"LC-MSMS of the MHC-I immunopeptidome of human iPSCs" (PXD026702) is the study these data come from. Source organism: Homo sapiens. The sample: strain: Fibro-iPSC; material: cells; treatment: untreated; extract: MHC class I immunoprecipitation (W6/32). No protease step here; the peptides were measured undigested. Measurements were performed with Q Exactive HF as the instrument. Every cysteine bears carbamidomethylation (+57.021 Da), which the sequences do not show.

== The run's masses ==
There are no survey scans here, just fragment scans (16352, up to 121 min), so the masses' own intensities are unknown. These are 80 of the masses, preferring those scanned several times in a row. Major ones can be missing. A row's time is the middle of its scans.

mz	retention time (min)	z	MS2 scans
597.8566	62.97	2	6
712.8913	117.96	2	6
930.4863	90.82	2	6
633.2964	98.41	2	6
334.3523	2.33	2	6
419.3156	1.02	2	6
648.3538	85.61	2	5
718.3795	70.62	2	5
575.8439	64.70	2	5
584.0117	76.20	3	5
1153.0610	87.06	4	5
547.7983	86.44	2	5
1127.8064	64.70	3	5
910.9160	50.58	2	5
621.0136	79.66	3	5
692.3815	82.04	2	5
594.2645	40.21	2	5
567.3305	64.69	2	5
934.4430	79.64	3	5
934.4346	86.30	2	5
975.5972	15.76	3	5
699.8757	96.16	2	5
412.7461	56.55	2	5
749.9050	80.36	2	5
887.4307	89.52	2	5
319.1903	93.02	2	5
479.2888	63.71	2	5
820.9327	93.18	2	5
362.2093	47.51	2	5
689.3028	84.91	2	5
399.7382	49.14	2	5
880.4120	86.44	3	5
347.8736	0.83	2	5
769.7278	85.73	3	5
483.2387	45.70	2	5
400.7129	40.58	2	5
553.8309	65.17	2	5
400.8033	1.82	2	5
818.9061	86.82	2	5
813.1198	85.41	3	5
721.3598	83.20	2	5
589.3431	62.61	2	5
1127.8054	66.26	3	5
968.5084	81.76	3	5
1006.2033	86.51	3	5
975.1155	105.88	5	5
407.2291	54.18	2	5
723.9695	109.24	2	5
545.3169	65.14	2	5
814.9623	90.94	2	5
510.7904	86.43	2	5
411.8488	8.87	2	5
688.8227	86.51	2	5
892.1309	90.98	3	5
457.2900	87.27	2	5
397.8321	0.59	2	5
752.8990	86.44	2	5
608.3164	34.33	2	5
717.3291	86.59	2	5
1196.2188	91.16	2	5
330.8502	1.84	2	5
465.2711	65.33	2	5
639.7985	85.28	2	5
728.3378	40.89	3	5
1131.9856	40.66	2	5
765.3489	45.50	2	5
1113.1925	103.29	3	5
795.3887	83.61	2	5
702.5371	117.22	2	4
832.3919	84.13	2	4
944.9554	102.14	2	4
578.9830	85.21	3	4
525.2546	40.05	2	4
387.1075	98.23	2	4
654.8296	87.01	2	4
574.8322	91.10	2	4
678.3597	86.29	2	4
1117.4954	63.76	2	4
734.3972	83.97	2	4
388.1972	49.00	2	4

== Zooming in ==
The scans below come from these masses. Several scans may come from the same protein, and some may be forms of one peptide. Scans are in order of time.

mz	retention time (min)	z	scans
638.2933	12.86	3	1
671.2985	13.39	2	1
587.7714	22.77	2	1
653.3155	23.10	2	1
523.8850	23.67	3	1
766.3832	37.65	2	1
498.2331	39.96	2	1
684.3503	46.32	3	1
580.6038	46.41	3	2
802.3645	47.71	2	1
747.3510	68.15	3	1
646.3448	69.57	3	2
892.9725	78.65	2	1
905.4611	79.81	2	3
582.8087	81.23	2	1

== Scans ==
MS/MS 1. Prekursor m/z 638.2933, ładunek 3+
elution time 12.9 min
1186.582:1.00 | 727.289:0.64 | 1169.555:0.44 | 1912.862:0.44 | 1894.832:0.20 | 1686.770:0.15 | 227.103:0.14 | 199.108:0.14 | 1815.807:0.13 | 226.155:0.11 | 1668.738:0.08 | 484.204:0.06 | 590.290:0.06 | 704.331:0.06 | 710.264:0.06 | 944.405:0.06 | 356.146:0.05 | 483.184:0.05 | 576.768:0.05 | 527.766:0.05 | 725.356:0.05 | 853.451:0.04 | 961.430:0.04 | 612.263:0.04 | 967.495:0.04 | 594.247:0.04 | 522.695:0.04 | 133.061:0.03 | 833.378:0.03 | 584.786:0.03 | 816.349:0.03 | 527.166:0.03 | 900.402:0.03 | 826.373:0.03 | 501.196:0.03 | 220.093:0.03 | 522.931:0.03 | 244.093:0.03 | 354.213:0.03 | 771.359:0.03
Sequence: PEEQQDPKQENGAKNSN - 99%
Protein: CCR4-NOT transcription complex subunit 10 (CNOT10, Q9H9A5)
Labelled peaks:
y1	133.061
a2	199.108
y2	220.093
PK internal	226.155
b2	227.103
QD internal	244.093
PKQ internal	354.213
b3	356.146
b4	484.204
EQQD internal	501.196
y11-H2O²⁺	584.786
y6	590.290
b5-H2O	594.247
b5	612.263
y7	704.331
b6-NH3	710.264
b6	727.289
y8-NH3	816.349
y8	833.378
y9-NH3	944.405
y9	961.430
y11-NH3	1169.555
y11	1186.582
y15	1686.770
y16	1815.807
precursor	1912.862

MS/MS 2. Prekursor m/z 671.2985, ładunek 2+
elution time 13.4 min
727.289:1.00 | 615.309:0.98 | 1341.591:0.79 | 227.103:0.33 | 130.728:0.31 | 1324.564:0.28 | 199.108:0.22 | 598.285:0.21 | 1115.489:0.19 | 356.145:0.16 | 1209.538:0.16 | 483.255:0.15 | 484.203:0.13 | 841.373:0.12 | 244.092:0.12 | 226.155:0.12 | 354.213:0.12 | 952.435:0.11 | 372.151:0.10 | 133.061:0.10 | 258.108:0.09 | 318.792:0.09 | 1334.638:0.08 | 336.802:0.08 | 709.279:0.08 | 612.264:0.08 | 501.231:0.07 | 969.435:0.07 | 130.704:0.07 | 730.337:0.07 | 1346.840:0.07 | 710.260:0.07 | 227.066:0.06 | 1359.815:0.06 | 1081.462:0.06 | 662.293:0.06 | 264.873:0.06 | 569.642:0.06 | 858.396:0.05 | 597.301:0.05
Relative to scan 1, the neutral mass is about 571.28 Da lighter. The peaks in common include that scan's b2, b3, b4, b5, b6 and y1. Moved by the same mass: that scan's y11 to 615.309 (y5 here), y15 to 1115.489 (y9 here).
Sequence: PEEQQDPKQEN - 99%
Protein: CCR4-NOT transcription complex subunit 10 (CNOT10, Q9H9A5)
Labelled peaks:
y1	133.061
a2	199.108
PK internal	226.155
b2	227.103
y2-H2O	244.092
EQ internal	258.108
PKQ internal	354.213
b3	356.145
y3-H2O	372.151
PKQE internal	483.255
b4	484.203
y4-NH3	501.231
y5-H2O	597.301
y5-NH3	598.285
b5	612.264
y5	615.309
precursor-H2O²⁺	662.293
b6-H2O	709.279
b6-NH3	710.260
b6	727.289
y6	730.337
y7-NH3	841.373
y7	858.396
b8	952.435
y8-NH3	969.435
y9	1115.489
b10	1209.538
precursor	1341.591

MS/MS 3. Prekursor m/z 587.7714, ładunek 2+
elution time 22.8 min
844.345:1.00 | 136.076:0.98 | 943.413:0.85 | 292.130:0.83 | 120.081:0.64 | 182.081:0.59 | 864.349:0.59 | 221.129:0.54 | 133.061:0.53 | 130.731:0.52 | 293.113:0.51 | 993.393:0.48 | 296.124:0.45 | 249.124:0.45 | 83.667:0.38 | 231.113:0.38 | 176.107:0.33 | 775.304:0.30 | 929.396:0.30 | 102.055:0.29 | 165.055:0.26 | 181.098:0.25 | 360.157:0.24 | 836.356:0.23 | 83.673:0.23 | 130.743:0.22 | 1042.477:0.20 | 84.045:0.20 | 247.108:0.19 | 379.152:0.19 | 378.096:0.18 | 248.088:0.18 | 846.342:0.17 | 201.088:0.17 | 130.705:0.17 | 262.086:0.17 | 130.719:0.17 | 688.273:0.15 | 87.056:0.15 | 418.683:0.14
Sequence: EAREADGDVVN - 90%
Protein: Arginine/serine-rich protein PNISR (PNISR, Q8TF01)
Labelled peaks:
Imm-E-H2O	84.045
Imm-N	87.056
a1	102.055
y1	133.061
b2	201.088
b8	844.345
b9	943.413
b10	1042.477

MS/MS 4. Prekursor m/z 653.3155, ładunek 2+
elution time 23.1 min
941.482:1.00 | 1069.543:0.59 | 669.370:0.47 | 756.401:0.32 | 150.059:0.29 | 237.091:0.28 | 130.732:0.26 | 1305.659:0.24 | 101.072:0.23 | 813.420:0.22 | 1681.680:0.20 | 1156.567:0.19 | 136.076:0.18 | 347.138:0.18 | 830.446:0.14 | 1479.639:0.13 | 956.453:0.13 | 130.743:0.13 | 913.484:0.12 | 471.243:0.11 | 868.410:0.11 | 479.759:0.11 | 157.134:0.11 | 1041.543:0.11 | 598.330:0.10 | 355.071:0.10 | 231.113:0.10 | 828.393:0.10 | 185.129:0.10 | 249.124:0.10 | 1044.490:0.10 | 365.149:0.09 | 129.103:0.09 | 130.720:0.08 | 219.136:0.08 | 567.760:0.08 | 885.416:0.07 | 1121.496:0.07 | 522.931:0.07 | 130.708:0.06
Sequence: IAQREASGQQSM - 99%
Protein: Arginine/serine-rich protein PNISR (PNISR, Q8TF01)
Labelled peaks:
Imm-Q	101.072
y1	150.059
a2	157.134
b2	185.129
y2	237.091
y3-H2O	347.138
y3	365.149
b9²⁺	471.243
b5	598.330
b6	669.370
b7	756.401
b8	813.420
a9	913.484
b9	941.482
a10	1041.543
b10	1069.543
y10	1121.496
b11	1156.567

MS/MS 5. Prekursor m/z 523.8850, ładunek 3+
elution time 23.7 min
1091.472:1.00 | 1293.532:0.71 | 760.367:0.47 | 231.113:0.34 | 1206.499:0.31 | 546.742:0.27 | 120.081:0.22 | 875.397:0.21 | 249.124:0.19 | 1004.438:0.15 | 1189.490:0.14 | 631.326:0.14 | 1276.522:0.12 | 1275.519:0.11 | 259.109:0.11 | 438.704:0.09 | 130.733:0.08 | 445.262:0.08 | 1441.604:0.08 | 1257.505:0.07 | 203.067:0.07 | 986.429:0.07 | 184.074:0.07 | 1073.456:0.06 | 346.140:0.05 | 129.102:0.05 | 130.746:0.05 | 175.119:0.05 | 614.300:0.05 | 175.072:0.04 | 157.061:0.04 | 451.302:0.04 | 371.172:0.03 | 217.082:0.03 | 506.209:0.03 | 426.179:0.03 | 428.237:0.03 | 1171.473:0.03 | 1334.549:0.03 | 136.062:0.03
Sequence: EFSDSEDEGEGGRR - 99%
Protein: Histone deacetylase 2 (HDAC2, Q92769)
Labelled peaks:
Imm-F	120.081
SD-CO internal	175.072
y1	175.119
SD internal	203.067
SE internal	217.082
a2	249.124
b2-H2O	259.109
b3-H2O	346.140
y4-NH3	428.237
y4	445.262
y6-NH3	614.300
y6	631.326
y7	760.367
y8	875.397
y9-H2O	986.429
y9	1004.438
y10-H2O	1073.456
y10	1091.472
y11	1206.499
y12-H2O	1275.519
y12-H2O M+1	1276.522
y12	1293.532

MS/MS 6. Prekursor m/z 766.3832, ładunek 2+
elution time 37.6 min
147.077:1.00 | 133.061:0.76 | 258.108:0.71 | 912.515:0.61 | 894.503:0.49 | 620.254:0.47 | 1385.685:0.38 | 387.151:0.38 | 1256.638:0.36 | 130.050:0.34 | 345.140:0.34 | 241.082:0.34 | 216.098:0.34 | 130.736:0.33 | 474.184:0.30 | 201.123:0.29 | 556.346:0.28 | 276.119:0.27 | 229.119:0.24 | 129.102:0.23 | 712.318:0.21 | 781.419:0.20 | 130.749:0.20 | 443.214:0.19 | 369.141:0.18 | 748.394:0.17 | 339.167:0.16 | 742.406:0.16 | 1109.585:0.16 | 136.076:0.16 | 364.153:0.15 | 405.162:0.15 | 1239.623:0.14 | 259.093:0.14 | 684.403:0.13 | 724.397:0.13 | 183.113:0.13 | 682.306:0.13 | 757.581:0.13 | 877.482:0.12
Sequence: EVQKGSLGISQEEQ - 90%
Protein: Maspardin (SPG21, Q9NZD8)
Labelled peaks:
y1-NH3	130.050
y1	147.077
a2	201.123
SQ internal	216.098
b2	229.119
y2-H2O	258.108
y2-NH3	259.093
y2	276.119
b3-H2O	339.167
SQE internal	345.140
y3-H2O	387.151
y3	405.162
SQEE internal	474.184
y5	620.254
b7-H2O	724.397
b7	742.406
b8-H2O	781.419
b9-H2O	894.503
b9	912.515
b11-H2O	1109.585
b12-NH3	1239.623
b12	1256.638
b13	1385.685

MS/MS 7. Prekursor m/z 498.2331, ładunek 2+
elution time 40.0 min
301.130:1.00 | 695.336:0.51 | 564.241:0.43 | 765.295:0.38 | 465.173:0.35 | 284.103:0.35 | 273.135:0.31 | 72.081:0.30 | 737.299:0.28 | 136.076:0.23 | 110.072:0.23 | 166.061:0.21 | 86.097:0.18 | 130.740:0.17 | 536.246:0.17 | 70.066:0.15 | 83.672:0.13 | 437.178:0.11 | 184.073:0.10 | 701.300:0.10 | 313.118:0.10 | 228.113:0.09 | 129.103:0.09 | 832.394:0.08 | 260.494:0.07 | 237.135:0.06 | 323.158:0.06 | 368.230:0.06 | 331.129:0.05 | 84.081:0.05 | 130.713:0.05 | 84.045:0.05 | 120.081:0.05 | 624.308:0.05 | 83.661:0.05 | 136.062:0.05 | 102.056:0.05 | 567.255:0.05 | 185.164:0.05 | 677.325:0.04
Sequence: YHPDDHVL - 99%
Protein: Translation initiation factor eIF2B subunit beta (EIF2B2, P49770)
Labelled peaks:
Imm-P	70.066
Imm-V	72.081
Imm-L/I	86.097
Imm-H	110.072
Imm-Y	136.076
HV internal	237.135
a2	273.135
b2	301.130
y3	368.230
HPDD internal	465.173
PDDHV internal	564.241
y6-H2O	677.325
y6	695.336
a6	737.299
b6	765.295
y7	832.394

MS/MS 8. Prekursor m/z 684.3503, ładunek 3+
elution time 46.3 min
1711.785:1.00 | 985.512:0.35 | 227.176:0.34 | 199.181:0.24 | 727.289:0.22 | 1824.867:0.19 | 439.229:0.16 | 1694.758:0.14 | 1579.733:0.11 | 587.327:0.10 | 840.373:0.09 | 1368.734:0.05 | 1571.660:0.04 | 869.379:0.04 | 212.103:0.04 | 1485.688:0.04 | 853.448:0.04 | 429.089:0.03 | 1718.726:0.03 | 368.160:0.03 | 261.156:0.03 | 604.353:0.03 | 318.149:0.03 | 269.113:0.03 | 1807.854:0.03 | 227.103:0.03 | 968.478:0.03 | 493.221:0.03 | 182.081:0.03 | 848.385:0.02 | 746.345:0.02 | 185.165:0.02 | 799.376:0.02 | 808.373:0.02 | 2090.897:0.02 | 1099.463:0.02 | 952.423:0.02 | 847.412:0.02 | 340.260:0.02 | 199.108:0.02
Sequence: LLLPEEQQDPKQENGAKN - 90%
Protein: CCR4-NOT transcription complex subunit 10 (CNOT10, Q9H9A5)
Labelled peaks:
PE-CO internal	199.108
a2	199.181
PE internal	227.103
b2	227.176
y2	261.156
b3	340.260
PEEQQD internal	727.289
y9-NH3	968.478
y9	985.512
y13	1485.688
y15-NH3	1694.758
y15	1711.785
y16-NH3	1807.854
y16	1824.867

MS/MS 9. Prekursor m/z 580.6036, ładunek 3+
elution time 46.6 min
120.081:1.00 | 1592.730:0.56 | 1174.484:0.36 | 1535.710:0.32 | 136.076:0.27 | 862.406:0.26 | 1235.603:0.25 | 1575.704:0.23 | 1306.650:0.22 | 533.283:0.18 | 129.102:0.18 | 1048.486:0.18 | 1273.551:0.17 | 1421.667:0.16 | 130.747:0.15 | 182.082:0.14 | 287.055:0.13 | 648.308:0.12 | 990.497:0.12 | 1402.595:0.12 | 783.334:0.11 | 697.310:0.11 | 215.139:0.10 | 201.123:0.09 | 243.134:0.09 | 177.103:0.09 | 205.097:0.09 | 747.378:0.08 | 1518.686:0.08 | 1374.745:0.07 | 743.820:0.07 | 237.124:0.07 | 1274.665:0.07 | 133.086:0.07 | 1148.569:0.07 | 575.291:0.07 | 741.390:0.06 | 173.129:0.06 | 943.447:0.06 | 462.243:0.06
Sequence: FGNDASSAKDVDWTAR - 99%
Protein: Programmed cell death protein 2-like (PDCD2L, Q9BRP1)
Labelled peaks:
Imm-F	120.081
a2	177.103
b2	205.097
y4	533.283
y5	648.308
b13²⁺	697.310
y6	747.378
y7	862.406
y8	990.497
y10	1148.569
y11	1235.603
y12	1306.650
y13	1421.667
y14-NH3	1518.686
y14	1535.710
y15-NH3	1575.704
y15	1592.730

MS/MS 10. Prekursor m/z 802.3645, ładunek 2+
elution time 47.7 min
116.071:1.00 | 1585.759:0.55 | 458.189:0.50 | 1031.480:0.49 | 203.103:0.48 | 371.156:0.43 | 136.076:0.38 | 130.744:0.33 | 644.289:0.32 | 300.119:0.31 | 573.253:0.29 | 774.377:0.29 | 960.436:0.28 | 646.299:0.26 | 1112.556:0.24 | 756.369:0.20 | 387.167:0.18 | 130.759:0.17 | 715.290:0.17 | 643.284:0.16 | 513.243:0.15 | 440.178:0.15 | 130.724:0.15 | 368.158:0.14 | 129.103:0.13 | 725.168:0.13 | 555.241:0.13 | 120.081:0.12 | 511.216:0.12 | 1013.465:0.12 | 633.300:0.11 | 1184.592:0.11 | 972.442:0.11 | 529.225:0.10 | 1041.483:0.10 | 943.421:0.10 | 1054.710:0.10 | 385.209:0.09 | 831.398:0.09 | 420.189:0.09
Sequence: EFQQQLGEAPSDASP - 99%
Protein: Bublin coiled-coil protein (BBLN, Q9BUW7)
Labelled peaks:
y1	116.071
Imm-F	120.081
y2	203.103
PSD internal	300.119
y4-H2O	371.156
b3-H2O	387.167
y5-H2O	458.189
y6-H2O	555.241
y6	573.253
b5-H2O	643.284
y7	644.289
b6-H2O	756.369
b6	774.377
b7	831.398
b8	960.436
b9-H2O	1013.465
b9	1031.480

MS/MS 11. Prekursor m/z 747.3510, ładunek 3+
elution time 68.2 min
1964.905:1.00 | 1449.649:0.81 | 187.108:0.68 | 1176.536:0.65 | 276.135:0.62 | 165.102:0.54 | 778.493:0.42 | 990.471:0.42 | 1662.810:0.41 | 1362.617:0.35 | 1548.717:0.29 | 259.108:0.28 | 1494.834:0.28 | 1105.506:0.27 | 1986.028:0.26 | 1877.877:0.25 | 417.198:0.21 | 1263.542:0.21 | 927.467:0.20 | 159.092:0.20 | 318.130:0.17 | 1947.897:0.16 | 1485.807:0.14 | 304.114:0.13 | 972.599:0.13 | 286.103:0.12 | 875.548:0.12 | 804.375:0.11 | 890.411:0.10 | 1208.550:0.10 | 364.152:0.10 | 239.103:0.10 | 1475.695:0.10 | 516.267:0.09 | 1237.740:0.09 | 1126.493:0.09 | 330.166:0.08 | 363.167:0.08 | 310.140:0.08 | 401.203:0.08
Sequence: FQSSELVSWADGGQHSSIHPA - 90%
Protein: Nucleoside diphosphate kinase, mitochondrial (NME4, O00746)
Labelled peaks:
Imm-W	159.092
y2	187.108
b2-NH3	259.108
b2	276.135
SSE-H2O internal	286.103
SSE internal	304.114
SEL internal	330.166
b3	363.167
SSEL internal	417.198
y10	990.471
y11	1105.506
y12	1176.536
y13	1362.617
y14	1449.649
y15	1548.717
y18	1877.877
y19-NH3	1947.897
y19	1964.905

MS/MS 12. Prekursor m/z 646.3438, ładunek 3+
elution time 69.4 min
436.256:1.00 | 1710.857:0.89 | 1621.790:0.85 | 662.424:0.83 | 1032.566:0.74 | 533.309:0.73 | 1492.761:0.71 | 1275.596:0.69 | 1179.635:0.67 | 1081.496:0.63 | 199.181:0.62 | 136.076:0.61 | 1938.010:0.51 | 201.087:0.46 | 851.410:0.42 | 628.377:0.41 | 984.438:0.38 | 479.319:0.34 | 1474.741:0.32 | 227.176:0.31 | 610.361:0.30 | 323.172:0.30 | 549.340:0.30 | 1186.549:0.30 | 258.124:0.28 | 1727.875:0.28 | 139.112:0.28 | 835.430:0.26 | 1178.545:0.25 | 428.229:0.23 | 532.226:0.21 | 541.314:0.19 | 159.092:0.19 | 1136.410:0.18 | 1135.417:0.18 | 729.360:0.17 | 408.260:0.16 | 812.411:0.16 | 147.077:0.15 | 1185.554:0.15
Sequence: LLPPQLPPPPAHFPSEEA - 90%
Protein: Lysine-specific demethylase 4B (KDM4B, O94953)
Labelled peaks:
a2	199.181
y2-H2O	201.087
b2	227.176
PPQ internal	323.172
LPPQ internal	436.256
y5	532.226
PPQLP internal	533.309
b5	549.340
b6	662.424
y9	984.438
y10	1081.496
y11	1178.545
y12	1275.596
y16	1710.857

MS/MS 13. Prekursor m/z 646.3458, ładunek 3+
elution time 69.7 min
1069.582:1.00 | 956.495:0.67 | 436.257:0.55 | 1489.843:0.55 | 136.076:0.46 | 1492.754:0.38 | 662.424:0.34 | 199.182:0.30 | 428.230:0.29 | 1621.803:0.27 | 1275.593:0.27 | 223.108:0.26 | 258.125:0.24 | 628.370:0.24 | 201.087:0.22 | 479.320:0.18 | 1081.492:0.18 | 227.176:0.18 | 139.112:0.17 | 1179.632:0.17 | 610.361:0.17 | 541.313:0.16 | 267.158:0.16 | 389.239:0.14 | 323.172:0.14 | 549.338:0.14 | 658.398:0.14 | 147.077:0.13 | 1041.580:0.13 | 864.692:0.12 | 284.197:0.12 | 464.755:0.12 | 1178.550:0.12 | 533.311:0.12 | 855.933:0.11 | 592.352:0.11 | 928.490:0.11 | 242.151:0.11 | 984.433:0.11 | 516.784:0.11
Same precursor as scan 12 and at about the same time. The peaks in common include that scan's b2, b5, b6, y9, y10, y11 and y12.
Sequence: LLPPQLPPPPAHFPSEEA - 90%
Protein: Lysine-specific demethylase 4B (KDM4B, O94953)
Labelled peaks:
a2	199.182
y2-H2O	201.087
b2	227.176
PPQ internal	323.172
LPPQ internal	436.257
PPQLP internal	533.311
b5	549.338
b6	662.424
y16²⁺	855.933
y9	984.433
y10	1081.492
y11	1178.550
y12	1275.593

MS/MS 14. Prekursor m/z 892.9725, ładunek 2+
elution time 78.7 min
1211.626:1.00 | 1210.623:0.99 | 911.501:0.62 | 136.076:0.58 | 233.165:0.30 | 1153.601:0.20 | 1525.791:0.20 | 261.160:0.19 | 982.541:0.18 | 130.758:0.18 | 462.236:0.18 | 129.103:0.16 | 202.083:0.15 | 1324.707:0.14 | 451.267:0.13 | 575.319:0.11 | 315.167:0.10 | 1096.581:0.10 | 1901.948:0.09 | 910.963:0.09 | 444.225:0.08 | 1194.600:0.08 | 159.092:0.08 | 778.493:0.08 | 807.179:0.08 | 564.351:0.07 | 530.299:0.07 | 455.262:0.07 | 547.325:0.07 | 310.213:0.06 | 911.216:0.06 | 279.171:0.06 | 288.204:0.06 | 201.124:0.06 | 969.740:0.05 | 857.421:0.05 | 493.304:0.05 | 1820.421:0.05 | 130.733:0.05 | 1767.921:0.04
Sequence: FISNIGGNAPSYIYRL - 99%
Protein: Translation initiation factor eIF2B subunit beta (EIF2B2, P49770)
Labelled peaks:
Imm-Y	136.076
IS internal	201.124
SN internal	202.083
a2	233.165
b2	261.160
y2	288.204
ISN internal	315.167
b4-H2O	444.225
y3	451.267
b4	462.236
y4-NH3	547.325
y4	564.351
b5	575.319
b9-NH3	857.421
y7	911.501
y8	982.541
y9	1096.581
y10	1153.601
y11	1210.623
y11 M+1	1211.626

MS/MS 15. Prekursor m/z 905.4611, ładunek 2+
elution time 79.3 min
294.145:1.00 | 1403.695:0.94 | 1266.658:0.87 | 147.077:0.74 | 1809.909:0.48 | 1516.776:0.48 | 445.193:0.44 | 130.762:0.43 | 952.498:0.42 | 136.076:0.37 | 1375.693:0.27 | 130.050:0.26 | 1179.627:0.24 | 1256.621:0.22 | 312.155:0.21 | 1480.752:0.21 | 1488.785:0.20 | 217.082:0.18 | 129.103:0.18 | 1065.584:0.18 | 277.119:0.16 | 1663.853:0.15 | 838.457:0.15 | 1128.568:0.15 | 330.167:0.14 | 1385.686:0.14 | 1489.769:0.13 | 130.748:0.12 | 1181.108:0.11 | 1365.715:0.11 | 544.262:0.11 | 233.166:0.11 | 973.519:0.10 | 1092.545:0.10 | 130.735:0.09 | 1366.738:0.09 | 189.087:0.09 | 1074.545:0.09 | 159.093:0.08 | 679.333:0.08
Sequence: DTIDVSNLNRQFLFQ - 99%
Protein: SUMO-activating enzyme subunit 2 (UBA2, Q9UBT2)
Labelled peaks:
y1-NH3	130.050
y1	147.077
a2	189.087
b2	217.082
y2-NH3	277.119
y2	294.145
b3-H2O	312.155
b3	330.167
b4	445.193
b5	544.262
y6	838.457
y7	952.498
y8	1065.584
b10	1128.568
y9	1179.627
b11	1256.621
y10	1266.658
a12	1375.693
b12-H2O	1385.686
b12	1403.695
y12	1480.752
a13	1488.785
b13	1516.776
b14	1663.853
precursor	1809.909

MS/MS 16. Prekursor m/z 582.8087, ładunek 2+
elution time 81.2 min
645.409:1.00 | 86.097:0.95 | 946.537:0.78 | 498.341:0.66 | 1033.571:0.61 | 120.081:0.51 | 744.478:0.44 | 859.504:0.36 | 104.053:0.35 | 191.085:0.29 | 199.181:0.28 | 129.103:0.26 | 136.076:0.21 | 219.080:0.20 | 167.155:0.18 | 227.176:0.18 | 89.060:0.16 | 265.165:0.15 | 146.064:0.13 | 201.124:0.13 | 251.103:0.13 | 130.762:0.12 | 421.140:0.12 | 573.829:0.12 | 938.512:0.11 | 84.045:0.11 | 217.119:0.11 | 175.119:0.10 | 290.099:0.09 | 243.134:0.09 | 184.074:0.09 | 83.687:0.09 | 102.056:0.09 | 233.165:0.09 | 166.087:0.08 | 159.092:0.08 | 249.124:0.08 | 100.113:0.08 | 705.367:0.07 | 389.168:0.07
Sequence: MSSDVFPLLR - 99%
Protein: Transcription factor E2F5 (E2F5, Q15329)
Labelled peaks:
Imm-L/I	86.097
Imm-M	104.053
Imm-F	120.081
y1	175.119
a2	191.085
LL-CO internal	199.181
b2	219.080
LL internal	227.176
SSD internal	290.099
SSDV internal	389.168
b4	421.140
y4	498.341
y5	645.409
y6	744.478
y7	859.504
y8	946.537
y9	1033.571

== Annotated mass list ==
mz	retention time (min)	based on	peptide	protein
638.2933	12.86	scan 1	PEEQQDPKQENGAKNSN	CNOT10
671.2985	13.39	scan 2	PEEQQDPKQEN	CNOT10
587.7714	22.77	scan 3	EAREADGDVVN	PNISR
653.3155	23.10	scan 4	IAQREASGQQSM	PNISR
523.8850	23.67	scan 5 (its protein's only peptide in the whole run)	EFSDSEDEGEGGRR	HDAC2 (rests on one peptide)
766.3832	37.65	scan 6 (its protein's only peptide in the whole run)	EVQKGSLGISQEEQ	SPG21 (rests on one peptide)
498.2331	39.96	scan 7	YHPDDHVL	EIF2B2
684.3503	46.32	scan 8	LLLPEEQQDPKQENGAKN	CNOT10
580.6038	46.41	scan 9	FGNDASSAKDVDWTAR	PDCD2L
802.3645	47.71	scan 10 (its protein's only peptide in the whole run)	EFQQQLGEAPSDASP	BBLN (rests on one peptide)
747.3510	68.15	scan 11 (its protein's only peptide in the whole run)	FQSSELVSWADGGQHSSIHPA	NME4 (rests on one peptide)
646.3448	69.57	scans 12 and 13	LLPPQLPPPPAHFPSEEA	KDM4B
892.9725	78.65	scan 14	FISNIGGNAPSYIYRL	EIF2B2
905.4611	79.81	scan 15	DTIDVSNLNRQFLFQ	UBA2
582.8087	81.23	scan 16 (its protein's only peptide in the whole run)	MSSDVFPLLR	E2F5 (rests on one peptide)

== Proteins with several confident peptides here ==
- Scans 1, 2 and 8: 3 peptides of CCR4-NOT transcription complex subunit 10 (CNOT10, Q9H9A5). These scans cover residues 470-489 of its 744 residues.
- Scans 3 and 4: 2 peptides of Arginine/serine-rich protein PNISR (PNISR, Q8TF01). These scans cover residues 42-53 and 470-480 of its 805 residues.
- Scans 7 and 14: 2 peptides of Translation initiation factor eIF2B subunit beta (EIF2B2, P49770). These scans cover residues 324-339 and 344-351 of its 351 residues.